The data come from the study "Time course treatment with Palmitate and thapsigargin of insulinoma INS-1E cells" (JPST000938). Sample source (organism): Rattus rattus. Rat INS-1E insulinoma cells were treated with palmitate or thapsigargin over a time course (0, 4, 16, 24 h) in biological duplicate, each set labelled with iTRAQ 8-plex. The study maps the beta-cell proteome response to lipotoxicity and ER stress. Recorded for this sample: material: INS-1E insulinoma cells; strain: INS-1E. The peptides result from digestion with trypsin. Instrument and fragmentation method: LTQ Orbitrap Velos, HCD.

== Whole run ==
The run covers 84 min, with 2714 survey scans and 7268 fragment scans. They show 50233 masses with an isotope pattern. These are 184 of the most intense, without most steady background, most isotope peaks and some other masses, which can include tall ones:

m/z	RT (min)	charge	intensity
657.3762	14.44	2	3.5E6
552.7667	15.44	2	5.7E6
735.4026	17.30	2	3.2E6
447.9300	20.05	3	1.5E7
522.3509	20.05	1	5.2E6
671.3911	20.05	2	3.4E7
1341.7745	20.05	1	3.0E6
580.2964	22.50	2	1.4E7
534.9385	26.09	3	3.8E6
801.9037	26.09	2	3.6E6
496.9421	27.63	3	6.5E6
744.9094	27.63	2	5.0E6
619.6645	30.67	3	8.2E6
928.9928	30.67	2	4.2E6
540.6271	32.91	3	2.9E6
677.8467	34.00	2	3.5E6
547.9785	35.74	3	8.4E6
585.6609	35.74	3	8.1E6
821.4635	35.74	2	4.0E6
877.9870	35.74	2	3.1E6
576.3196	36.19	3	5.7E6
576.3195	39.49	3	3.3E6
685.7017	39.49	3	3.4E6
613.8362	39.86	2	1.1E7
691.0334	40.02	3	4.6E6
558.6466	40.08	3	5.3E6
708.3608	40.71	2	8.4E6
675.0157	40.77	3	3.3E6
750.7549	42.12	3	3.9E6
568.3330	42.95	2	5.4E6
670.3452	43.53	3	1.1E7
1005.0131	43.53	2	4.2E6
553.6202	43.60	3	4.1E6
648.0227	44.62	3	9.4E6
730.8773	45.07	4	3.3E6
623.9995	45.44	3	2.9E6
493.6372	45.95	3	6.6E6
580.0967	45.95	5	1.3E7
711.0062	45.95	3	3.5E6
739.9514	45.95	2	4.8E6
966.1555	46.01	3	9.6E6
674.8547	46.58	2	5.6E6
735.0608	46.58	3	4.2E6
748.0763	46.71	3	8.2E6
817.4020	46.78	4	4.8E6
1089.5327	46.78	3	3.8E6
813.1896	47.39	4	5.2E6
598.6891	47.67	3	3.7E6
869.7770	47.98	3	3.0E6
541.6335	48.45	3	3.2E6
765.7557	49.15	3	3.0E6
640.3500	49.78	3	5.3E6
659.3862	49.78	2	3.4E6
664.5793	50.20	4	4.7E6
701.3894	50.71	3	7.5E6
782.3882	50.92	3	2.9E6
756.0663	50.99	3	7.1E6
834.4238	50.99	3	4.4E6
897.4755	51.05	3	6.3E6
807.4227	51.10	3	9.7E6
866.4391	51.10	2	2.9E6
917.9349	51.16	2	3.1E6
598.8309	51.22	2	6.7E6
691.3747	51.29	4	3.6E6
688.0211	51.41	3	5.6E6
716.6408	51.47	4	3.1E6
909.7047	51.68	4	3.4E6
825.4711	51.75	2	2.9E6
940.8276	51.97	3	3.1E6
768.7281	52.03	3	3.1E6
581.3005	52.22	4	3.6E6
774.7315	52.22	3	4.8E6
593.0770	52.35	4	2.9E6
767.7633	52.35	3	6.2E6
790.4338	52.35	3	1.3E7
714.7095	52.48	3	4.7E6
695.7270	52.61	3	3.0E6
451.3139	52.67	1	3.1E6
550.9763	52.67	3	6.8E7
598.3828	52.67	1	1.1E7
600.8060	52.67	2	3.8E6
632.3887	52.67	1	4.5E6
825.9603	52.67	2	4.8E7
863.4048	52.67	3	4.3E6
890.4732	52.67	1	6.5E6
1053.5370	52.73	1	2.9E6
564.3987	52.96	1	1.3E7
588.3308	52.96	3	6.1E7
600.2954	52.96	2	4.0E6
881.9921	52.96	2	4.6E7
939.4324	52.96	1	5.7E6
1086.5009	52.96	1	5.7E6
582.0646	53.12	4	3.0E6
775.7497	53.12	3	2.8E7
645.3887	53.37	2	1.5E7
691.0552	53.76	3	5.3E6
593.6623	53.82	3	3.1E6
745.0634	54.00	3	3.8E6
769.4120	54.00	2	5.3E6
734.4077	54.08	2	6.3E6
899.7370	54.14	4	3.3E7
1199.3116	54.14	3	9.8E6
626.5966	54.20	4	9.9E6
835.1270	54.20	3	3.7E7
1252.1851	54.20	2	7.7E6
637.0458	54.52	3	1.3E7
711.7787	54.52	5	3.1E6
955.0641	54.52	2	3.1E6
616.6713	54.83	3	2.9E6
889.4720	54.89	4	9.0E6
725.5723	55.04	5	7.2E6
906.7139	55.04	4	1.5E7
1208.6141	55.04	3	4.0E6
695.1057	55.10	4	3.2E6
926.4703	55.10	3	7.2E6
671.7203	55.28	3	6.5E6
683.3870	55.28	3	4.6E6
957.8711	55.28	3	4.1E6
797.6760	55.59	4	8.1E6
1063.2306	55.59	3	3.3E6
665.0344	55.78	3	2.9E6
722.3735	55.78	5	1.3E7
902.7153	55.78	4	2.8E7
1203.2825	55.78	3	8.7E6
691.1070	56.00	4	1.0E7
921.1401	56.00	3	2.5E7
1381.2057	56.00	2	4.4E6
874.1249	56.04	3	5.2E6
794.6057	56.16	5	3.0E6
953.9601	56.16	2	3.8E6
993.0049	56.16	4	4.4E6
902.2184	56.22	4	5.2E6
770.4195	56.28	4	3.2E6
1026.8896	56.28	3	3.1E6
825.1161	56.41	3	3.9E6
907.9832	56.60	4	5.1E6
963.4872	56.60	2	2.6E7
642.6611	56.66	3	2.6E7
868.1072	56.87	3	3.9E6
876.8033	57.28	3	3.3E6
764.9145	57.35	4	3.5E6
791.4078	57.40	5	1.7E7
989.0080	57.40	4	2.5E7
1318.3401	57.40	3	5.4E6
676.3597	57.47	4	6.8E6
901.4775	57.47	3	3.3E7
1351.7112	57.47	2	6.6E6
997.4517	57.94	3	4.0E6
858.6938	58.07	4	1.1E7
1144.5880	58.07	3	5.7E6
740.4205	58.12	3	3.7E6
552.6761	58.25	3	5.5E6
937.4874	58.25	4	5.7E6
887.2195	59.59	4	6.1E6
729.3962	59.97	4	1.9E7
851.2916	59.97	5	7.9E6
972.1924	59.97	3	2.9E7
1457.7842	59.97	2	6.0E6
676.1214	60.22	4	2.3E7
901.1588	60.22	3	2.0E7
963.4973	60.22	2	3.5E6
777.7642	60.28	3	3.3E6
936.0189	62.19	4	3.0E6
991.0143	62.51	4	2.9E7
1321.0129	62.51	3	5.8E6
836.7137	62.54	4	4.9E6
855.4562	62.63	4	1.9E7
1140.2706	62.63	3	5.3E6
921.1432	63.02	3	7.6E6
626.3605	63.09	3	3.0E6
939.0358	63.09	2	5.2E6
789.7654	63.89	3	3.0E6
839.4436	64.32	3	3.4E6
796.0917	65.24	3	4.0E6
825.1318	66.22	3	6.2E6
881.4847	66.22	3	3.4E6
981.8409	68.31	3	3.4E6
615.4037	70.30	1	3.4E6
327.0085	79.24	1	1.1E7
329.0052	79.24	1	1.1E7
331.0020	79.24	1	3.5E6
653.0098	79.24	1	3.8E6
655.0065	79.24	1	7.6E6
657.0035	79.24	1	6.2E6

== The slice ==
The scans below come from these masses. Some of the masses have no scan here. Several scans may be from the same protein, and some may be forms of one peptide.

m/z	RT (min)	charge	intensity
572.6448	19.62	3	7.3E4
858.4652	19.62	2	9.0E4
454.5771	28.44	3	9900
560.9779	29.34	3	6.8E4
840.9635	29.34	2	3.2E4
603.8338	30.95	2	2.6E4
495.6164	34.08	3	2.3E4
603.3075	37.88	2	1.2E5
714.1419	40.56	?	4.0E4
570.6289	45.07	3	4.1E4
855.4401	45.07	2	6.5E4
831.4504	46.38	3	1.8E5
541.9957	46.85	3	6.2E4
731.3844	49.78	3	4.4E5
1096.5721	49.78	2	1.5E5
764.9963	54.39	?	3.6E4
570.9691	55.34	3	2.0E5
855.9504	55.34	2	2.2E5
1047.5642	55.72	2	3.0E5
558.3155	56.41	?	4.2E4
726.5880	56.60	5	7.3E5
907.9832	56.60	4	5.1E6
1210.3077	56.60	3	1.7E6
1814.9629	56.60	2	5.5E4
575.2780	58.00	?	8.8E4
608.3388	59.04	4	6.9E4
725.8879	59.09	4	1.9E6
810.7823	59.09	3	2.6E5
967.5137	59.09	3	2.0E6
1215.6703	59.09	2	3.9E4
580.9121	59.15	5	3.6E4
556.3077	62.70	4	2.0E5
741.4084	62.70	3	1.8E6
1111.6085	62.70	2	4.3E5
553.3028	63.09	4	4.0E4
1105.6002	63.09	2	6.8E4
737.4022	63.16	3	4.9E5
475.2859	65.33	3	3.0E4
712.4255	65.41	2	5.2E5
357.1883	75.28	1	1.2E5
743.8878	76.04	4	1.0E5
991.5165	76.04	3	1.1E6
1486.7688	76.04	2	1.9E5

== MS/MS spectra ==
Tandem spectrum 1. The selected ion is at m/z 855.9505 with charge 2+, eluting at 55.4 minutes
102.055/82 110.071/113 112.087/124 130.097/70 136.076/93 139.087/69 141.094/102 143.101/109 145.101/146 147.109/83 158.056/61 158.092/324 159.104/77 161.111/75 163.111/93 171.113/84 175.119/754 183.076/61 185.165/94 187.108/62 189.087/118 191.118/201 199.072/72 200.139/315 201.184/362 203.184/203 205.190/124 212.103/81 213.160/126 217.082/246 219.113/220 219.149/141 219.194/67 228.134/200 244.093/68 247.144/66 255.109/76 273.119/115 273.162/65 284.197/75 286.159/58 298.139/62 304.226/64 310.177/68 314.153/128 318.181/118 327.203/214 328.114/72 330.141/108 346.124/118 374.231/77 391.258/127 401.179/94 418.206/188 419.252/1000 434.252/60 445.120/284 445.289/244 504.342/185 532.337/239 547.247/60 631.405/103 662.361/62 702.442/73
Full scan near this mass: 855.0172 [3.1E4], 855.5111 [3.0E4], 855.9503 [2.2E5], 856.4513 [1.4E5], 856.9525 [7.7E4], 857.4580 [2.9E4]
Candidate peptides:
1. (itraq8)-NLVAFVSEEAGDR: 99%
Protein: RCG42703, isoform CRA_a (Psmg3, A6K1T8, Rattus norvegicus)
Fragment annotation:
  175.119 y1
  418.206 y4
  547.247 y5
  419.252 b1
  532.337 b2
  631.405 b3
  702.442 b4
  158.092 y1-NH3
  273.119 y2-NH3
  330.141 y3-NH3
  401.179 y4-NH3
  391.258 a1
  504.342 a2
  244.093 internal AGD
  284.197 internal LVA
  318.181 internal VAF
  328.114 internal SEE-H2O
  346.124 internal SEE
  102.055 imm(E)
  112.087 imm(R-NH3)

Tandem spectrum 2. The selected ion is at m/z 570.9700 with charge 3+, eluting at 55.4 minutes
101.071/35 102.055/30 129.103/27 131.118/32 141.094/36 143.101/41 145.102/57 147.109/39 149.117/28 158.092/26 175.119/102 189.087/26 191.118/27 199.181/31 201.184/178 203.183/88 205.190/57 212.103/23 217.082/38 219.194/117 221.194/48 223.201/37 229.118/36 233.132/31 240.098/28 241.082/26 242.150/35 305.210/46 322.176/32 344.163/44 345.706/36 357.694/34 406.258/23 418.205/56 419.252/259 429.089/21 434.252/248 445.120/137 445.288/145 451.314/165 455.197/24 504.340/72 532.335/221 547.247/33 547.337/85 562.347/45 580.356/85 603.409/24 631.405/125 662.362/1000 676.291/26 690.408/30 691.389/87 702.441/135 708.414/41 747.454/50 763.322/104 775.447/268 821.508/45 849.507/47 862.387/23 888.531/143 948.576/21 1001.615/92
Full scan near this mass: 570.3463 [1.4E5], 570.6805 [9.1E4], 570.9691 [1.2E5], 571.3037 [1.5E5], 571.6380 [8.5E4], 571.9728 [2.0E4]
The same neutral mass as scan 1, in a different charge state and at about the same time. Recurring here: scan 1's b1, b2, b3, b4, y1, y4 and y5.
Candidate peptides:
1. (itraq8)-NLVAFVSEEAGDR: 99%
Protein: RCG42703, isoform CRA_a (Psmg3, A6K1T8, Rattus norvegicus)
Fragment annotation:
  175.119 y1
  418.205 y4
  547.247 y5
  676.291 y6
  763.322 y7
  862.387 y8
  419.252 b1
  532.335 b2
  631.405 b3
  702.441 b4
  849.507 b5
  948.576 b6
  158.092 y1-NH3
  504.340 a2
  603.409 a3
  102.055 imm(E)
  305.210 whole tag
Another precursor seems to contribute: (itraq8)-ELDILLQEK(itraq8), 3+, precursor 570.35. Ions: y1 451.314, b2 547.337, y2 580.356, b3 662.362, y3 708.414, b4 775.447, y4 821.508, b5 888.531, b6 1001.615

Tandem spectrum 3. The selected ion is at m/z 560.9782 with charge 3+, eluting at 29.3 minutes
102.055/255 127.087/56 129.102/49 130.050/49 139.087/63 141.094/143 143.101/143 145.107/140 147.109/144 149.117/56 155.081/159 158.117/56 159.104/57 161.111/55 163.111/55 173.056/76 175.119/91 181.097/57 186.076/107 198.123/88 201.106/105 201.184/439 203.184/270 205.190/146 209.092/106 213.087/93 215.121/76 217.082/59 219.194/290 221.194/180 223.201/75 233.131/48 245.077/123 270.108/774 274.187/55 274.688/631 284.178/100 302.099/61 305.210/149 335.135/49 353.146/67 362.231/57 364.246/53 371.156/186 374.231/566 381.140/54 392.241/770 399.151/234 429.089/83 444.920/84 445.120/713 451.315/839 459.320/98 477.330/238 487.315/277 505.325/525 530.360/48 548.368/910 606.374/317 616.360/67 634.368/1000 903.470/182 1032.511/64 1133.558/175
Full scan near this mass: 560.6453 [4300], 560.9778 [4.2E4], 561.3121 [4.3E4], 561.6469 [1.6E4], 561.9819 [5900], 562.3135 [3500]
Candidate peptides:
1. (itraq8)-SLEPGDETPK(itraq8): 99%
Protein: Protein PRRC2A (Prrc2a, Q6MG48, Rattus norvegicus)
Fragment annotation:
  451.315 y1
  548.368 y2
  274.688 y2++
  392.241 b1
  505.325 b2
  634.368 b3
  903.470 b6
  1032.511 b7
  1133.558 b8
  530.360 y2-H2O
  487.315 b2-H2O
  616.360 b3-H2O
  364.246 a1
  477.330 a2
  606.374 a3
  127.087 internal PG-CO
  155.081 internal PG
  173.056 internal GD
  217.082 internal DE-CO
  245.077 internal DE
  270.108 internal PGD
  302.099 internal GDE
  399.151 internal EPGD
  102.055 imm(E)
  305.210 whole tag

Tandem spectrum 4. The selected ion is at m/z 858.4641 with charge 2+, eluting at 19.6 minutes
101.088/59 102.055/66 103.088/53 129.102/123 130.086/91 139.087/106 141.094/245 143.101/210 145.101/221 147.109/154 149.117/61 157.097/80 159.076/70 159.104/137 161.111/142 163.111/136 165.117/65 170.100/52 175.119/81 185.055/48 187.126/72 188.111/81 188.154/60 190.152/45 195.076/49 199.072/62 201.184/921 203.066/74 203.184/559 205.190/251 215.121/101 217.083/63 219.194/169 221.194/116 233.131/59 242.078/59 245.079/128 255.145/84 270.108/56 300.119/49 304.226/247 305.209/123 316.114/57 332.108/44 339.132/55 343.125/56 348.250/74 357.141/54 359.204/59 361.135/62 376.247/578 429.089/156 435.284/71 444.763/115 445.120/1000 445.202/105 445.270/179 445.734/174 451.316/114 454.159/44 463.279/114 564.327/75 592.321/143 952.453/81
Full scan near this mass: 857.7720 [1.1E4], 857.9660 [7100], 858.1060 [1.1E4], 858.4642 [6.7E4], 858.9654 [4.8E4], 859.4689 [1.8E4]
Candidate peptides:
1. (itraq8)-ASETGSDEAIK(itraq8): 99%
Protein: Homeobox protein cut-like 1 (Cux1, P53565, Rattus norvegicus)
Fragment annotation:
  451.316 y1
  376.247 b1
  463.279 b2
  592.321 b3
  952.453 b7
  445.270 b2-H2O
  348.250 a1
  435.284 a2
  564.327 a3
  102.055 imm(E)
  305.209 whole tag

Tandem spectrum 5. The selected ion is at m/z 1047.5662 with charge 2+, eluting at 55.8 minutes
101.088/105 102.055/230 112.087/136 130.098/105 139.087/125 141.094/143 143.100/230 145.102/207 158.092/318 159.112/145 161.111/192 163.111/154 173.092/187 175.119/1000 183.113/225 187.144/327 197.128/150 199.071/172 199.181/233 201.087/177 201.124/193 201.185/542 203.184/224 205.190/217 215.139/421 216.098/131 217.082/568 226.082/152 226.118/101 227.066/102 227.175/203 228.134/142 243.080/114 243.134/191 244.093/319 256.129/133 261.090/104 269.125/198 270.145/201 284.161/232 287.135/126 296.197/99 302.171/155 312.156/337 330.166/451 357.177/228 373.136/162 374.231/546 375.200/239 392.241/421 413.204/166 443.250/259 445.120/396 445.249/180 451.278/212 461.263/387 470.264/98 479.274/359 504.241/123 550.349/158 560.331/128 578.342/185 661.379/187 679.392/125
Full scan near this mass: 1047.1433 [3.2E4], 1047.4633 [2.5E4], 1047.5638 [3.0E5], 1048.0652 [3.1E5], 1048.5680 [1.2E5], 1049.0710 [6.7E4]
Candidate peptides: no peptide assigned

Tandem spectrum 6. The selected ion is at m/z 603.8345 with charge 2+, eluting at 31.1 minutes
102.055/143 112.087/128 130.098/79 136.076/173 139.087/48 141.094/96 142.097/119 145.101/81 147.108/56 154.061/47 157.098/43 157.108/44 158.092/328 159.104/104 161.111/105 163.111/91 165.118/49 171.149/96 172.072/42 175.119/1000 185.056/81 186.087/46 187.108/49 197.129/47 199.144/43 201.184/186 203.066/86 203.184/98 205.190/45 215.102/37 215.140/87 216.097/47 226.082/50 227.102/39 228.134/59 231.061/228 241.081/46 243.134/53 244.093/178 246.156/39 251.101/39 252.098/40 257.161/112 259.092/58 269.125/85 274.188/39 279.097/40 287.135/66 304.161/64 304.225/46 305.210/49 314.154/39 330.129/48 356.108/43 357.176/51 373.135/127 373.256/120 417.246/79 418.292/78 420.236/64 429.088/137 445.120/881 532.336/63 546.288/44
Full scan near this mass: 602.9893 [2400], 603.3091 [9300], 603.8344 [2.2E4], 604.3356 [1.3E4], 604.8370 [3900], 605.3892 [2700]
Candidate peptides:
1. (itraq8)-INEEIER: 60%
2. (itraq8)-LNEELER: 35%
The sequence fits with Ile and with Leu.
Protein: Cullin-3 (Cul3, B5DF89, Rattus norvegicus) (or a close relative)
Fragment annotation (best match):
  175.119 y1
  304.161 y2
  417.246 y3
  546.288 y4
  418.292 b1
  532.336 b2
  157.108 y1-H2O
  158.092 y1-NH3
  287.135 y2-NH3
  373.135 internal NEE
  102.055 imm(E)
  112.087 imm(R-NH3)
  305.210 whole tag

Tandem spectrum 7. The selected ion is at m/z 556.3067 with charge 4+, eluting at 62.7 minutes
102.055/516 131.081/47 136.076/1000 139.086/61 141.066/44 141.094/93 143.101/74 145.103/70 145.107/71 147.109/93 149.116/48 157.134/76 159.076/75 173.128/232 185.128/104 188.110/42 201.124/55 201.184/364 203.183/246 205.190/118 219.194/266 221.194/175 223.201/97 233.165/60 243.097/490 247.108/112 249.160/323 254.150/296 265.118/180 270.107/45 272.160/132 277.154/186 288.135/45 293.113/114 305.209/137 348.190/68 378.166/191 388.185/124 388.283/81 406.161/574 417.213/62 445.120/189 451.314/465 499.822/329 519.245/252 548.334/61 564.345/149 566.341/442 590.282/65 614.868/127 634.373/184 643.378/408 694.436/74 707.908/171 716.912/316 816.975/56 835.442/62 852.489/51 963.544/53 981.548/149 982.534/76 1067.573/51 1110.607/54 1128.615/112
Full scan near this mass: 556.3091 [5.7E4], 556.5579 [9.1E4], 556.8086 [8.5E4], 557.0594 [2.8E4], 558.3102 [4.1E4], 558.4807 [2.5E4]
Candidate peptides:
1. (ac)-AEYLASIFGTEK(itraq8)DK(itraq8): 99%
Protein: Splicing factor U2AF 26 kDa subunit (U2af1l4, Q7TP17, Rattus norvegicus)
Fragment annotation:
  451.314 y1
  566.341 y2
  499.822 y3++
  564.345 y4++
  614.868 y5++
  643.378 y6++
  716.912 y7++
  816.975 y9++
  852.489 y10++
  243.097 b2
  406.161 b3
  519.245 b4
  590.282 b5
  548.334 y2-H2O
  634.373 y6-H2O++
  707.908 y7-H2O++
  981.548 y12-H2O++
  378.166 a3
  131.081 internal AS-CO
  141.066 internal AS-H2O
  157.134 internal LA-CO
  159.076 internal AS
  173.128 internal SI-CO
  185.128 internal LA
  201.124 internal SI
  249.160 internal YL-CO
  254.150 internal LAS-H2O
  265.118 internal EY-CO
  272.160 internal LAS
  277.154 internal YL
  293.113 internal EY
  348.190 internal YLA
  102.055 imm(E)
  136.076 imm(Y)
  305.209 whole tag

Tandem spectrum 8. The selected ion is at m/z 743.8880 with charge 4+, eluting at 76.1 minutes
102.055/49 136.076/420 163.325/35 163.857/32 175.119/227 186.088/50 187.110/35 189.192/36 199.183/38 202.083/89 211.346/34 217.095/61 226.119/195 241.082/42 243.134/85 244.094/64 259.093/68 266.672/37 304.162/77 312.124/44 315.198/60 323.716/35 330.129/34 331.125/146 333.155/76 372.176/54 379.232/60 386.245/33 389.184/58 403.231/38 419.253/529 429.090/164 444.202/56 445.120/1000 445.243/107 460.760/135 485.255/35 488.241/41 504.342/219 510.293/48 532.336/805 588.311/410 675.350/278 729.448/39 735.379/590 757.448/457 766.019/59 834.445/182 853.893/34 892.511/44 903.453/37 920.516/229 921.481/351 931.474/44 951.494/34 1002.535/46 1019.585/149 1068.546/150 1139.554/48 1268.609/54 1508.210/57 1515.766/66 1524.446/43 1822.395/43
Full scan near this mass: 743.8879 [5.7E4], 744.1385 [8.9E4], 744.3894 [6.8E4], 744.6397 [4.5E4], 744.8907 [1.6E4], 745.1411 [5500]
Candidate peptides:
1. (itraq8)-NLPQYVSNELLEEAFSVFGQVER: 99%
Protein: Non-POU domain-containing octamer-binding protein (Nono, Q5FVM4, Rattus norvegicus)
Fragment annotation:
  175.119 y1
  304.162 y2
  403.231 y3
  588.311 y5
  735.379 y6
  834.445 y7
  921.481 y8
  1068.546 y9
  1268.609 y11
  419.253 b1
  532.336 b2
  757.448 b4
  920.516 b5
  1019.585 b6
  504.342 a2
  729.448 a4
  892.511 a5
  186.088 internal GQ
  187.110 internal VS
  202.083 internal SN
  226.119 internal PQ
  241.082 internal EE-H2O
  243.134 internal EL
  244.094 internal NE
  259.093 internal EE
  312.124 internal EEA-H2O
  330.129 internal EEA
  331.125 internal SNE
  333.155 internal FGQ
  372.176 internal LEE
  389.184 internal PQY
  485.255 internal ELLE
  102.055 imm(E)
  136.076 imm(Y)

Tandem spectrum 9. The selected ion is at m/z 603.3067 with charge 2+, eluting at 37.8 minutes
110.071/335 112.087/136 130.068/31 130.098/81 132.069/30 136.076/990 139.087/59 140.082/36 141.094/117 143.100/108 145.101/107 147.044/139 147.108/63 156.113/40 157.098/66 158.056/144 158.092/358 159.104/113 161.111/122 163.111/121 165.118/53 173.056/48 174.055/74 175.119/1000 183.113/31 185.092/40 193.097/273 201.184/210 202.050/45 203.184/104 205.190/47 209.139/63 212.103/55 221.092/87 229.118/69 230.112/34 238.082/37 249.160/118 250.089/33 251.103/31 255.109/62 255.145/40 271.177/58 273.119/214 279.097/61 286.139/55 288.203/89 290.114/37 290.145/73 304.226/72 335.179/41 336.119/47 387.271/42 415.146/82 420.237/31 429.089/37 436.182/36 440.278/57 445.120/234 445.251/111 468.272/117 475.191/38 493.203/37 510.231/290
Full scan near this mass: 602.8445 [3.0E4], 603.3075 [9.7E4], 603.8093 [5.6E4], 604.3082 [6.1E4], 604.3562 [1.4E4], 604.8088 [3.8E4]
Candidate peptides:
1. (itraq8)-YLDGYDR: 99%
Protein: Acidic leucine-rich nuclear phosphoprotein 32 family member A (Anp32a, P49911, Rattus norvegicus) (or a close relative)
Fragment annotation:
  175.119 y1
  290.145 y2
  510.231 y4
  468.272 b1
  158.092 y1-NH3
  273.119 y2-NH3
  436.182 y3-NH3
  493.203 y4-NH3
  440.278 a1
  173.056 internal DG
  193.097 internal GY-CO
  221.092 internal GY
  229.118 internal LD
  251.103 internal YD-CO
  279.097 internal YD
  286.139 internal LDG
  336.119 internal DGY
  112.087 imm(R-NH3)
  136.076 imm(Y)

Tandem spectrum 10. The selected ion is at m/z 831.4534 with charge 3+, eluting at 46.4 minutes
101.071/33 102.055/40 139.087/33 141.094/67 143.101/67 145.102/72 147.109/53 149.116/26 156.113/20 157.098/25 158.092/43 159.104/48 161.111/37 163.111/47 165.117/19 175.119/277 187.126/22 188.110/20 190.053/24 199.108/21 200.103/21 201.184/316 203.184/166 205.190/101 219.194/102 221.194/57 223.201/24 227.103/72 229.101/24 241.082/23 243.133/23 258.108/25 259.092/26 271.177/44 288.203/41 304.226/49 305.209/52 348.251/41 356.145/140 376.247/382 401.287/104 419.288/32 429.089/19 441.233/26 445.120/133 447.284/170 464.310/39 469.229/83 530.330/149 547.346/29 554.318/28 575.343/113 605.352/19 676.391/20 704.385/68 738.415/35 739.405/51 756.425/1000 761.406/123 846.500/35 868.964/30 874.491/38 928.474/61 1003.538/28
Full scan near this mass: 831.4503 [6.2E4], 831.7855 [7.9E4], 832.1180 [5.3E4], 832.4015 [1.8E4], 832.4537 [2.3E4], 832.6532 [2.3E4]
Candidate peptides:
1. (itraq8)-AAQEGLEEK(itraq8)GDPEELLR: 99%
Protein: Spectrin repeat containing nuclear envelope protein 1 (Syne1, A0ABK0LEP2, Rattus norvegicus)
Fragment annotation:
  175.119 y1
  288.203 y2
  401.287 y3
  530.330 y4
  756.425 y6
  928.474 y8
  376.247 b1
  447.284 b2
  575.343 b3
  704.385 b4
  761.406 b5
  874.491 b6
  1003.538 b7
  868.964 b11++
  158.092 y1-NH3
  271.177 y2-NH3
  738.415 y6-H2O
  739.405 y6-NH3
  348.251 a1
  419.288 a2
  547.346 a3
  676.391 a4
  846.500 a6
  199.108 internal PE-CO
  200.103 internal AQ
  227.103 internal PE
  241.082 internal EE-H2O
  243.133 internal LE
  258.108 internal QE
  259.092 internal EE
  356.145 internal PEE
  469.229 internal PEEL
  605.352 internal K(itraq8)GD
  101.071 imm(Q)
  102.055 imm(E)
  305.209 whole tag

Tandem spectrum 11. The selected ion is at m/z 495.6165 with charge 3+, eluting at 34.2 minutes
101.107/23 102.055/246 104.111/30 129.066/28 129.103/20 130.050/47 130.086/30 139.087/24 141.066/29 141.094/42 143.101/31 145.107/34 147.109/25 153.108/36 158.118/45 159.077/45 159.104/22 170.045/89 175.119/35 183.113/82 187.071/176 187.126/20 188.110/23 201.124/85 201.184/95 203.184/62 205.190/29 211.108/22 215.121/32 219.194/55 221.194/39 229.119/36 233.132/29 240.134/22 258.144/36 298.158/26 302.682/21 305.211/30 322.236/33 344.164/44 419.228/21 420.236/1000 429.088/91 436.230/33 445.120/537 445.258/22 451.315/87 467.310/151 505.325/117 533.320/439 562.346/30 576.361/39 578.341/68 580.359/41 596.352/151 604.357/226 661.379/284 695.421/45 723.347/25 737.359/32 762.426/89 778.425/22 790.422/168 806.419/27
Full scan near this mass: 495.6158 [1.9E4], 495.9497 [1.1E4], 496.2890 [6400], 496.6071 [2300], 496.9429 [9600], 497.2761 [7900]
Candidate peptides: no confident match

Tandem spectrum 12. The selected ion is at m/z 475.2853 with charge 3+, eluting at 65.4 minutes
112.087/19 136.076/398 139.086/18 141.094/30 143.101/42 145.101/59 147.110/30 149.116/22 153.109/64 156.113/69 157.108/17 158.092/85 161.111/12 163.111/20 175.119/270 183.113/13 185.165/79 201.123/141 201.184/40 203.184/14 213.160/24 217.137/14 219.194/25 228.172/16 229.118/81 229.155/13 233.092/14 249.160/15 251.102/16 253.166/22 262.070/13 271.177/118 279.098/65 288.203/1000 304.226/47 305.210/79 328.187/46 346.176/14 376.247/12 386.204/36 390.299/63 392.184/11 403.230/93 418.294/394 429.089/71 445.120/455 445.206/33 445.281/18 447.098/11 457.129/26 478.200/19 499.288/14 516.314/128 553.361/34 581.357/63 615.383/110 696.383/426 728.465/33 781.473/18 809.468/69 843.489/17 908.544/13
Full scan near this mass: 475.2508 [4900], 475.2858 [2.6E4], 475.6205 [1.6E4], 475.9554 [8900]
Candidate peptides:
1. (itraq8)-LYDLVIDLR: 99%
Protein: D-2-hydroxyglutarate dehydrogenase, mitochondrial (D2hgdh, P84850, Rattus norvegicus)
Fragment annotation:
  175.119 y1
  288.203 y2
  403.230 y3
  516.314 y4
  615.383 y5
  728.465 y6
  843.489 y7
  418.294 b1
  581.357 b2
  696.383 b3
  809.468 b4
  908.544 b5
  157.108 y1-H2O
  158.092 y1-NH3
  271.177 y2-NH3
  386.204 y3-NH3
  499.288 y4-NH3
  390.299 a1
  553.361 a2
  781.473 a4
  185.165 internal LV-CO
  201.123 internal DL-CO
  213.160 internal LV
  229.118 internal DL
  251.102 internal YD-CO
  279.098 internal YD
  328.187 internal DLV
  392.184 internal YDL
  112.087 imm(R-NH3)
  136.076 imm(Y)
  305.210 whole tag

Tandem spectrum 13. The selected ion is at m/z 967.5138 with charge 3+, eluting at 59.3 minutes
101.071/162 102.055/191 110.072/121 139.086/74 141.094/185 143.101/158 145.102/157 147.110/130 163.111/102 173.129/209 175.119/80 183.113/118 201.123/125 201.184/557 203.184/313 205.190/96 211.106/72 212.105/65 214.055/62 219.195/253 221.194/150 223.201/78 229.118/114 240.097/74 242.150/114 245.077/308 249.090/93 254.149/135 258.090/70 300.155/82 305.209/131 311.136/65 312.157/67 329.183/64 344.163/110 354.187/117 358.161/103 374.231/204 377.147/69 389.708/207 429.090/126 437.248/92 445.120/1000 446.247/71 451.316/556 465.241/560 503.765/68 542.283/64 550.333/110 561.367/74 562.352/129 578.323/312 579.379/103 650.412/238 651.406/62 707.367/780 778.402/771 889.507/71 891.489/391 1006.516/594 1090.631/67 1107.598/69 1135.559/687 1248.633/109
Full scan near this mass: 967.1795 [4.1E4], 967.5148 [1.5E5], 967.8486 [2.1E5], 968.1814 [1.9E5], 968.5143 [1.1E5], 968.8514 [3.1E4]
Candidate peptides:
1. (itraq8)-C(cam)IEALDELASLQVTM(ox)QQAQK(itraq8): 99%
Protein: PC4 and SFRS1-interacting protein (Psip1, Q812D1, Rattus norvegicus)
Fragment annotation:
  451.316 y1
  579.379 y2
  650.412 y3
  465.241 b1
  578.323 b2
  707.367 b3
  778.402 b4
  891.489 b5
  1006.516 b6
  1135.559 b7
  1248.633 b8
  561.367 y2-H2O
  562.352 y2-NH3
  889.507 y5-NH3
  437.248 a1
  550.333 a2
  173.129 internal SL-CO
  183.113 internal SL-H2O
  201.123 internal SL
  229.118 internal LD
  242.150 internal LQ
  245.077 internal DE
  249.090 internal TM(ox)
  300.155 internal ALD
  329.183 internal SLQ
  358.161 internal LDE
  377.147 internal TM(ox)Q
  101.071 imm(Q)
  102.055 imm(E)
  305.209 whole tag
  651.406 y3 13C

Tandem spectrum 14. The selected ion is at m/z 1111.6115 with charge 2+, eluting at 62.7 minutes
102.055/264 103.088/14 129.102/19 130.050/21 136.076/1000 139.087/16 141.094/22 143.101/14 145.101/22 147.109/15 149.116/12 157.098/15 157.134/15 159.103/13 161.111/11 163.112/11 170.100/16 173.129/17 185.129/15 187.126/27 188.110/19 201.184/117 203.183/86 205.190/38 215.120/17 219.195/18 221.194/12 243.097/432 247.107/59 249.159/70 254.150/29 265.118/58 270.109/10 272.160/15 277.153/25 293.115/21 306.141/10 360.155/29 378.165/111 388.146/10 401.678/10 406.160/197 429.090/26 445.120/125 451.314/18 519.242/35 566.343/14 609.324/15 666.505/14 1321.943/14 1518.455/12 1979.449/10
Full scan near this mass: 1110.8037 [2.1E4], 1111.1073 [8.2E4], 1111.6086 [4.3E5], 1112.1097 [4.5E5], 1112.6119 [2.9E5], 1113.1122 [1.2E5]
The same neutral mass as scan 7, in a different charge state and at about the same time. Recurring here: scan 7's b2, b3, b4, y1 and y2.
Candidate peptides:
1. (ac)-AEYLASIFGTEK(itraq8)DK(itraq8): 90%
Protein: Splicing factor U2AF 26 kDa subunit (U2af1l4, Q7TP17, Rattus norvegicus)
Fragment annotation:
  451.314 y1
  566.343 y2
  243.097 b2
  406.160 b3
  519.242 b4
  388.146 b3-H2O
  378.165 a3
  157.134 internal LA-CO
  185.129 internal LA
  249.159 internal YL-CO
  254.150 internal LAS-H2O
  265.118 internal EY-CO
  272.160 internal LAS
  277.153 internal YL
  293.115 internal EY
  306.141 internal FGT
  102.055 imm(E)
  136.076 imm(Y)

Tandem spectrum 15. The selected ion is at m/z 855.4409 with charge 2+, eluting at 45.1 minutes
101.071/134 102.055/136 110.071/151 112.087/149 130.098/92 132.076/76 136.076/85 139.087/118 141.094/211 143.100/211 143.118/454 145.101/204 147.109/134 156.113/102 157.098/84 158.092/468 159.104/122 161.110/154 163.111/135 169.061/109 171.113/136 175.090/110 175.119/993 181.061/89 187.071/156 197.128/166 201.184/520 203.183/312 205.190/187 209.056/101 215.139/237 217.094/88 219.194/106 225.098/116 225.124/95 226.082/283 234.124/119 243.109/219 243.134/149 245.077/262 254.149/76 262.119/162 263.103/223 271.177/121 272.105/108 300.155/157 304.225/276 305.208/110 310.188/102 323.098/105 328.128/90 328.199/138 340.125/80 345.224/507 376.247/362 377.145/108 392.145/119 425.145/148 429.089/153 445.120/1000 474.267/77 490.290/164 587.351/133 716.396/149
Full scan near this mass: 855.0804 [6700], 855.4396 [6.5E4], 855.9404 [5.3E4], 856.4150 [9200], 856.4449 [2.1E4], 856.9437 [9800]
Candidate peptides:
1. (itraq8)-ANQNFDEIEGIR: 99%
Protein: Kinase D-interacting substrate of 220 kDa (Kidins220, Q9EQG6, Rattus norvegicus)
Fragment annotation:
  175.119 y1
  345.224 y3
  474.267 y4
  587.351 y5
  716.396 y6
  376.247 b1
  490.290 b2
  158.092 y1-NH3
  271.177 y2-NH3
  328.199 y3-NH3
  300.155 internal IEG
  377.145 internal NFD
  392.145 internal FDE
  101.071 imm(Q)
  102.055 imm(E)
  112.087 imm(R-NH3)
  305.208 whole tag

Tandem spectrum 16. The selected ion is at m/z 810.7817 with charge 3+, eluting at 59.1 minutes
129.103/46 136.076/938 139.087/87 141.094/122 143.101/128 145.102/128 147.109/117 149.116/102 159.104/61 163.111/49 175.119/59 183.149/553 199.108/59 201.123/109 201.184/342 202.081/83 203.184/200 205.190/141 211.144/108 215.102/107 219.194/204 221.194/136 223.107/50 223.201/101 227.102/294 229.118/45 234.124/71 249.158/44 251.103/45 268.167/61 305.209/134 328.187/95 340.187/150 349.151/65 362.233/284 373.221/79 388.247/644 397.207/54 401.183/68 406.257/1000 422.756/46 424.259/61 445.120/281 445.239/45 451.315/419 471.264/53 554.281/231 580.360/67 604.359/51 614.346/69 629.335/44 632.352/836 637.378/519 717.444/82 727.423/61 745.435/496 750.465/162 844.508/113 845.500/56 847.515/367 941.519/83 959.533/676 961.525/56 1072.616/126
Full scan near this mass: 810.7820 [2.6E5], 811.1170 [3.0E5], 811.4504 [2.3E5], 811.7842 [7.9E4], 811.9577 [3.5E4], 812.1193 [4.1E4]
Candidate peptides:
1. (itraq8)-TPEIVDLYSNFPIGEK(itraq8): 99%
Protein: Cyclin-G-associated kinase (Gak, P97874, Rattus norvegicus)
Fragment annotation:
  451.315 y1
  580.360 y2
  637.378 y3
  750.465 y4
  847.515 y5
  424.259 y5++
  406.257 b1
  632.352 b3
  745.435 b4
  844.508 b5
  959.533 b6
  1072.616 b7
  614.346 b3-H2O
  727.423 b4-H2O
  941.519 b6-H2O
  604.359 a3
  717.444 a4
  183.149 internal PI-CO
  199.108 internal PE-CO
  201.123 internal DL-CO
  202.081 internal SN
  211.144 internal PI
  215.102 internal VD
  223.107 internal YS-CO
  227.102 internal PE
  229.118 internal DL
  251.103 internal YS
  268.167 internal PIG
  328.187 internal IVD
  340.187 internal PEI
  349.151 internal SNF
  397.207 internal PIGE
  554.281 internal PEIVD
  136.076 imm(Y)
  305.209 whole tag
  845.500 b5 13C

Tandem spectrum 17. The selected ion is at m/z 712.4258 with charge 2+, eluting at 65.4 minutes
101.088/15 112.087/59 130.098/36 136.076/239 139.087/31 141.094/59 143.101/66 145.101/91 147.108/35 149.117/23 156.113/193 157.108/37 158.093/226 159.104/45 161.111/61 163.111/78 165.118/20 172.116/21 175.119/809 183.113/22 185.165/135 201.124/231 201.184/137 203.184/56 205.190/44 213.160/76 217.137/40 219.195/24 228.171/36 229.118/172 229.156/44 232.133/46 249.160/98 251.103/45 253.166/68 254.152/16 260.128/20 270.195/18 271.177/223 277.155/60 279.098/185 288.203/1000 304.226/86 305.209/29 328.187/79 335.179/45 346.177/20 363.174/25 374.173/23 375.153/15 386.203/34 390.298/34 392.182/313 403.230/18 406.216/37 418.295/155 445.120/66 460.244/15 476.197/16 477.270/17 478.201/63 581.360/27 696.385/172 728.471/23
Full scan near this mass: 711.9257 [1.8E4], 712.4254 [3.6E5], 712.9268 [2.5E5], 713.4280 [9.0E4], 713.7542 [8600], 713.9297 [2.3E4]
The same neutral mass as scan 12, at another charge and at about the same time. Recurring here: scan 12's b1, b2, b3, y1, y2, y3 and y6.
Candidate peptides:
1. (itraq8)-LYDLVIDLR: 99%
Protein: D-2-hydroxyglutarate dehydrogenase, mitochondrial (D2hgdh, P84850, Rattus norvegicus)
Fragment annotation:
  175.119 y1
  288.203 y2
  403.230 y3
  728.471 y6
  418.295 b1
  581.360 b2
  696.385 b3
  157.108 y1-H2O
  158.093 y1-NH3
  270.195 y2-H2O
  271.177 y2-NH3
  386.203 y3-NH3
  390.298 a1
  185.165 internal LV-CO
  201.124 internal DL-CO
  213.160 internal LV
  229.118 internal DL
  251.103 internal YD-CO
  279.098 internal YD
  328.187 internal DLV
  392.182 internal YDL
  112.087 imm(R-NH3)
  136.076 imm(Y)
  305.209 whole tag

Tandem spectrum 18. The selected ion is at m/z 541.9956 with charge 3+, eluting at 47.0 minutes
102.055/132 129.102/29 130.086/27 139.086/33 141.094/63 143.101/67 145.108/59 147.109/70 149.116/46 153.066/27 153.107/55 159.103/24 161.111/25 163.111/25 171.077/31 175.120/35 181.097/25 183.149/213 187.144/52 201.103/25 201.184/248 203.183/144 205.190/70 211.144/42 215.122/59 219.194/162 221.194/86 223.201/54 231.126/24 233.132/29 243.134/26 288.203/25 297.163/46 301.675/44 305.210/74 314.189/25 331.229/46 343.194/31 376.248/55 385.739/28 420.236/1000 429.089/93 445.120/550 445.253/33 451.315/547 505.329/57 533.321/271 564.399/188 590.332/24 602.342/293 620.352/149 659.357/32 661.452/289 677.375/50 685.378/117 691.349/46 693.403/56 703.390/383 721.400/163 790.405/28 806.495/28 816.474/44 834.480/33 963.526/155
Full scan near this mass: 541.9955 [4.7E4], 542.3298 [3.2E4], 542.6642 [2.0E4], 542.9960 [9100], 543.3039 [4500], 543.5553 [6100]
Candidate peptides:
1. (itraq8)-DLSTIEPLK(itraq8): 50%
2. (itraq8)-DISTLEPLK(itraq8): 50%
The sequence fits with Ile and with Leu.
Protein: Acidic leucine-rich nuclear phosphoprotein 32 family member A (Anp32a, P49911, Rattus norvegicus) (or a close relative)
Fragment annotation (best match):
  451.315 y1
  564.399 y2
  661.452 y3
  331.229 y3++
  420.236 b1
  533.321 b2
  620.352 b3
  721.400 b4
  834.480 b5
  963.526 b6
  602.342 b3-H2O
  703.390 b4-H2O
  816.474 b5-H2O
  505.329 a2
  693.403 a4
  806.495 a5
  183.149 internal PL-CO
  211.144 internal PL
  243.134 internal IE
  102.055 imm(E)
  305.210 whole tag

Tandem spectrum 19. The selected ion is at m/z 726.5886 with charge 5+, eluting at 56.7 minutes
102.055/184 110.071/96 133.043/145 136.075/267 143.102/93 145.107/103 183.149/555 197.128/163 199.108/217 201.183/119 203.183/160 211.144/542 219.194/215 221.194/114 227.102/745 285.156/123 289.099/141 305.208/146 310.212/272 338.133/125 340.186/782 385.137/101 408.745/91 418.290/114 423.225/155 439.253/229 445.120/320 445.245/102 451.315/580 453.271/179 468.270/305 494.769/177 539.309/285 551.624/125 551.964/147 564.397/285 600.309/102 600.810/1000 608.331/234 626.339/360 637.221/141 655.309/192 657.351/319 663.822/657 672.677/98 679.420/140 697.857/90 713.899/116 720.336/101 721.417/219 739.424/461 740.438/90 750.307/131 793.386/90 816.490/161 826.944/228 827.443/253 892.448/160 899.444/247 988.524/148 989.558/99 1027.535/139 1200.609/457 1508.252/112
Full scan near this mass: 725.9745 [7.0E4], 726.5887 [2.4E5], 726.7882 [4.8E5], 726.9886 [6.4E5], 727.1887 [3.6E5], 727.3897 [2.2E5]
Candidate peptides:
1. (itraq8)-YASIC(cam)QQNGIVPIVEPEILPDGDHDLK(itraq8): 99%
Protein: Fructose-bisphosphate aldolase A (Aldoa, P05065, Rattus norvegicus) (or a close relative)
Fragment annotation:
  451.315 y1
  564.397 y2
  679.420 y3
  816.490 y4
  408.745 y4++
  988.524 y6
  494.769 y6++
  1200.609 y8
  600.810 y8++
  657.351 y9++
  713.899 y10++
  826.944 y12++
  551.624 y12+++
  468.270 b1
  539.309 b2
  626.339 b3
  739.424 b4
  899.444 b5
  1027.535 b6
  608.331 b3-H2O
  721.417 b4-H2O
  183.149 internal PI-CO
  197.128 internal VP
  199.108 internal EP-CO
  211.144 internal PI
  227.102 internal EP
  285.156 internal NGI
  289.099 internal C(cam)Q
  310.212 internal IVP
  340.186 internal PEI
  385.137 internal PDGD
  439.253 internal PIVE
  453.271 internal PEIL
  637.221 internal PDGDHD
  102.055 imm(E)
  110.071 imm(H)
  133.043 imm(C(cam))
  136.075 imm(Y)
  305.208 whole tag
  551.964 y12+++ 13C
  740.438 b4 13C
  827.443 y12++ 13C

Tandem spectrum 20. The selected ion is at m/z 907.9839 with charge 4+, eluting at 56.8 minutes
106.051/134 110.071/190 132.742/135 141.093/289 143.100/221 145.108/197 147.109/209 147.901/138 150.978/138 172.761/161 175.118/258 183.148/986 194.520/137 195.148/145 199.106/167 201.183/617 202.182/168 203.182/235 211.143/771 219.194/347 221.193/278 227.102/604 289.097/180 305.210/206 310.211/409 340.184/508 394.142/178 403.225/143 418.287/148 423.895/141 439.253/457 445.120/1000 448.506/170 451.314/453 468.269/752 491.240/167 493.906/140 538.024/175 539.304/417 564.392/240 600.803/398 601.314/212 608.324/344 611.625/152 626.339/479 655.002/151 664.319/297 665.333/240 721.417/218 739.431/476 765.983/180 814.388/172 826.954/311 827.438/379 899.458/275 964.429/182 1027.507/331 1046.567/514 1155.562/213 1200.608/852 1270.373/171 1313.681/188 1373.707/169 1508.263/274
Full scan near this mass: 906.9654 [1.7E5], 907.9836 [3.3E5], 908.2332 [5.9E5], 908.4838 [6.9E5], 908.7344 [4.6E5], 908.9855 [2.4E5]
The same neutral mass as scan 19, at another charge and at about the same time. Shared peaks include scan 19's b3, b4, b5, y1, y2, y8, y8++ and y12++.
Candidate peptides:
1. (itraq8)-YASIC(cam)QQNGIVPIVEPEILPDGDHDLK(itraq8): 90%
Protein: Fructose-bisphosphate aldolase A (Aldoa, P05065, Rattus norvegicus) (or a close relative)
Fragment annotation:
  451.314 y1
  564.392 y2
  1200.608 y8
  600.803 y8++
  1313.681 y9
  826.954 y12++
  468.269 b1
  539.304 b2
  626.339 b3
  739.431 b4
  899.458 b5
  1027.507 b6
  1155.562 b7
  608.324 b3-H2O
  721.417 b4-H2O
  310.211 internal IVP
  340.184 internal PEI
  439.253 internal PIVE
  110.071 imm(H)
  305.210 whole tag
  601.314 y8++ 13C

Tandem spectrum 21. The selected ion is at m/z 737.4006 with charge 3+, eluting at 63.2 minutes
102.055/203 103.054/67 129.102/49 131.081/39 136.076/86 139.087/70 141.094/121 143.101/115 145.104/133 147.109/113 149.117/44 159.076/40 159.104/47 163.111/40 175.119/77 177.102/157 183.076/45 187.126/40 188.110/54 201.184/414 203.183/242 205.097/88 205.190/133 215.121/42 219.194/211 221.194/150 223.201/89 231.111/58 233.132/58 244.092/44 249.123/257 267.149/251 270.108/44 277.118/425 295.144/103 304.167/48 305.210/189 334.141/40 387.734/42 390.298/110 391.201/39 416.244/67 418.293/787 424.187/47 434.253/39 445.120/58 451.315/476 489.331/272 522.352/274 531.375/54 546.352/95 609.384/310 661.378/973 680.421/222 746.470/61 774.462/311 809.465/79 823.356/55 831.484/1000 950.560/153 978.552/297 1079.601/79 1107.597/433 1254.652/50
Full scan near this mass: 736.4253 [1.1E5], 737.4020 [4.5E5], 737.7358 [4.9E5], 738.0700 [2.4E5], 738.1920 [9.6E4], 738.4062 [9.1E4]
Candidate peptides:
1. (itraq8)-LAGDLGFEFFEASAK(itraq8): 99%
Protein: GTP-binding protein Rab-3D (Rab3d, Q63942, Rattus norvegicus)
Fragment annotation:
  451.315 y1
  522.352 y2
  609.384 y3
  680.421 y4
  809.465 y5
  418.293 b1
  489.331 b2
  546.352 b3
  661.378 b4
  774.462 b5
  831.484 b6
  978.552 b7
  1107.597 b8
  1254.652 b9
  390.298 a1
  746.470 a5
  950.560 a7
  1079.601 a8
  131.081 internal AS-CO
  159.076 internal AS
  177.102 internal GF-CO
  205.097 internal GF
  244.092 internal AGD
  249.123 internal FE-CO
  267.149 internal FF-CO
  277.118 internal FE
  295.144 internal FF
  334.141 internal GFE
  424.187 internal FEF
  102.055 imm(E)
  305.210 whole tag

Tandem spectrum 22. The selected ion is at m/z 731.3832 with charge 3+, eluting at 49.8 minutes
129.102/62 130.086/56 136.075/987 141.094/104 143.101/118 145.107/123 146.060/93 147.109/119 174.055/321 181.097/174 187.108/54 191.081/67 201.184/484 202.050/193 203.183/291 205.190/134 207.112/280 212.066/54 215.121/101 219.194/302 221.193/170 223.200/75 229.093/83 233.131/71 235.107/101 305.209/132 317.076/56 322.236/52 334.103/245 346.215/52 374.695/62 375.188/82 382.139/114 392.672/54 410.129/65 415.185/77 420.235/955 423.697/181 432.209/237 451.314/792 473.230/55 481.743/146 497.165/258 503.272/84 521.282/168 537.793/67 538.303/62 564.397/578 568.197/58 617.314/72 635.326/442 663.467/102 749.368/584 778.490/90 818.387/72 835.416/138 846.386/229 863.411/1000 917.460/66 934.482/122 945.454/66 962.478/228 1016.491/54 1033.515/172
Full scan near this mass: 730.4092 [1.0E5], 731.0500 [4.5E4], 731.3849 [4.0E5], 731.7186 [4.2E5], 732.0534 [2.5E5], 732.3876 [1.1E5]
Candidate peptides:
1. (itraq8)-DTNNNVAYW(diox)DVLK(itraq8): 85%
2. none of these: 15%
Protein: WD repeat-containing protein 48 (Wdr48, A6I3Y0, Rattus norvegicus)
Fragment annotation:
  451.314 y1
  564.397 y2
  663.467 y3
  778.490 y4
  420.235 b1
  521.282 b2
  635.326 b3
  749.368 b4
  863.411 b5
  962.478 b6
  1033.515 b7
  503.272 b2-H2O
  617.314 b3-H2O
  846.386 b5-NH3
  945.454 b6-NH3
  1016.491 b7-NH3
  835.416 a5
  934.482 a6
  207.112 internal AY-CO
  229.093 internal NN
  235.107 internal AY
  334.103 internal W(diox)D
  382.139 internal YW(diox)
  497.165 internal YW(diox)D
  568.197 internal AYW(diox)D
  136.075 imm(Y)
  305.209 whole tag

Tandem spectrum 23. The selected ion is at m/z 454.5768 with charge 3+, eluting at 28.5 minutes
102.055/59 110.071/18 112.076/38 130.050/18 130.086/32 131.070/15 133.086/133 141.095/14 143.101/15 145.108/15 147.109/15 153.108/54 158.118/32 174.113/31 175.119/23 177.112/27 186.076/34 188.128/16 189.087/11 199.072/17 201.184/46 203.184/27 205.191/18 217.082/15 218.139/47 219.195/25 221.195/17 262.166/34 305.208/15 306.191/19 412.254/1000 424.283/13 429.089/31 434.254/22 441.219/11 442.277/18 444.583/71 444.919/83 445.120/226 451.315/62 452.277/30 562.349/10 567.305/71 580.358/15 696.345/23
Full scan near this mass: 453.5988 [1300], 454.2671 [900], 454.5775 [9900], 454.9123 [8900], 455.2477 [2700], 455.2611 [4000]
Candidate peptides: none found

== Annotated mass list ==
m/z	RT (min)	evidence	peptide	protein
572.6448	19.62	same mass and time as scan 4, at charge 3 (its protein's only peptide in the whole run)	(itraq8)-ASETGSDEAIK(itraq8)	Cux1 (rests on one peptide)
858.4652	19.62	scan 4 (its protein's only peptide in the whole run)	(itraq8)-ASETGSDEAIK(itraq8)	Cux1 (rests on one peptide)
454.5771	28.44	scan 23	unknown	-
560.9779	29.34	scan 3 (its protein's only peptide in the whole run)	(itraq8)-SLEPGDETPK(itraq8)	Prrc2a (rests on one peptide)
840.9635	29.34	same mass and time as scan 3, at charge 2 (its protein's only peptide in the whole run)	(itraq8)-SLEPGDETPK(itraq8)	Prrc2a (rests on one peptide)
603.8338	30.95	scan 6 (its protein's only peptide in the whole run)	(itraq8)-INEEIER (I or L uncertain)	Cul3 (or a close relative) (rests on one peptide)
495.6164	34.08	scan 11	unknown	-
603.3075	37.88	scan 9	(itraq8)-YLDGYDR	Anp32a (or a close relative)
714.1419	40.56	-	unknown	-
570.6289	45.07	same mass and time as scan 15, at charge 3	(itraq8)-ANQNFDEIEGIR	Kidins220
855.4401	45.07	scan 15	(itraq8)-ANQNFDEIEGIR	Kidins220
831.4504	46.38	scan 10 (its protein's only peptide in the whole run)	(itraq8)-AAQEGLEEK(itraq8)GDPEELLR	Syne1 (rests on one peptide)
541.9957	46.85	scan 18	(itraq8)-DLSTIEPLK(itraq8) (I or L uncertain)	Anp32a (or a close relative)
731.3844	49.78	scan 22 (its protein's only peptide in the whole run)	(itraq8)-DTNNNVAYW(diox)DVLK(itraq8)	Wdr48 (rests on one peptide)
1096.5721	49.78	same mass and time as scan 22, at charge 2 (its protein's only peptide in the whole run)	(itraq8)-DTNNNVAYW(diox)DVLK(itraq8)	Wdr48 (rests on one peptide)
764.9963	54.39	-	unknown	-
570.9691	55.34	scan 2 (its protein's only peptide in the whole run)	(itraq8)-NLVAFVSEEAGDR	Psmg3 (rests on one peptide)
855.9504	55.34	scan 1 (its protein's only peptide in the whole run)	(itraq8)-NLVAFVSEEAGDR	Psmg3 (rests on one peptide)
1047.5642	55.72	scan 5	unknown	-
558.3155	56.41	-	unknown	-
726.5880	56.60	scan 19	(itraq8)-YASIC(cam)QQNGIVPIVEPEILPDGDHDLK(itraq8)	Aldoa (or a close relative)
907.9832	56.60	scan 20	(itraq8)-YASIC(cam)QQNGIVPIVEPEILPDGDHDLK(itraq8)	Aldoa (or a close relative)
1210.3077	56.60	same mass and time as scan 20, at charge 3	(itraq8)-YASIC(cam)QQNGIVPIVEPEILPDGDHDLK(itraq8)	Aldoa (or a close relative)
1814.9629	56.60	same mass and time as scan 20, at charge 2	(itraq8)-YASIC(cam)QQNGIVPIVEPEILPDGDHDLK(itraq8)	Aldoa (or a close relative)
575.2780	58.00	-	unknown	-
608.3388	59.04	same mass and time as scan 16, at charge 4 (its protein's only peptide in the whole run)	(itraq8)-TPEIVDLYSNFPIGEK(itraq8)	Gak (rests on one peptide)
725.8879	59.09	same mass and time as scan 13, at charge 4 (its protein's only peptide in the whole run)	(itraq8)-C(cam)IEALDELASLQVTM(ox)QQAQK(itraq8)	Psip1 (rests on one peptide)
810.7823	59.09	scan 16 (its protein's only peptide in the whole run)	(itraq8)-TPEIVDLYSNFPIGEK(itraq8)	Gak (rests on one peptide)
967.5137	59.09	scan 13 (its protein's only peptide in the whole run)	(itraq8)-C(cam)IEALDELASLQVTM(ox)QQAQK(itraq8)	Psip1 (rests on one peptide)
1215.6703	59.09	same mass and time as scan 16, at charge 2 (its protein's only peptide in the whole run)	(itraq8)-TPEIVDLYSNFPIGEK(itraq8)	Gak (rests on one peptide)
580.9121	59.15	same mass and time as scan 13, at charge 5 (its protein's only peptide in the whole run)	(itraq8)-C(cam)IEALDELASLQVTM(ox)QQAQK(itraq8)	Psip1 (rests on one peptide)
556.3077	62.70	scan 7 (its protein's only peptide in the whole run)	(ac)-AEYLASIFGTEK(itraq8)DK(itraq8)	U2af1l4 (rests on one peptide)
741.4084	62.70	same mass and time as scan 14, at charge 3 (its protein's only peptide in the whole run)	(ac)-AEYLASIFGTEK(itraq8)DK(itraq8)	U2af1l4 (rests on one peptide)
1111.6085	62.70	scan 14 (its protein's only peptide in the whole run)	(ac)-AEYLASIFGTEK(itraq8)DK(itraq8)	U2af1l4 (rests on one peptide)
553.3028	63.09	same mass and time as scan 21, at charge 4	(itraq8)-LAGDLGFEFFEASAK(itraq8)	Rab3d
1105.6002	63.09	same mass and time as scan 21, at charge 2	(itraq8)-LAGDLGFEFFEASAK(itraq8)	Rab3d
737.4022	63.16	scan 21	(itraq8)-LAGDLGFEFFEASAK(itraq8)	Rab3d
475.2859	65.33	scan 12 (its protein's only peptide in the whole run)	(itraq8)-LYDLVIDLR	D2hgdh (rests on one peptide)
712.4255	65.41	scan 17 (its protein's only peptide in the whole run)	(itraq8)-LYDLVIDLR	D2hgdh (rests on one peptide)
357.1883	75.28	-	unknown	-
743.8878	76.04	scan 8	(itraq8)-NLPQYVSNELLEEAFSVFGQVER	Nono
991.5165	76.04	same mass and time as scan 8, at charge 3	(itraq8)-NLPQYVSNELLEEAFSVFGQVER	Nono
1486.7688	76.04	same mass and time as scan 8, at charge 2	(itraq8)-NLPQYVSNELLEEAFSVFGQVER	Nono

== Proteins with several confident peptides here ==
- Scans 9 and 18: 2 peptides of Acidic leucine-rich nuclear phosphoprotein 32 family member A (Anp32a, P49911, Rattus norvegicus). These scans cover residues 102-110 and 144-150 of its 247 residues. Each could also come from a close relative.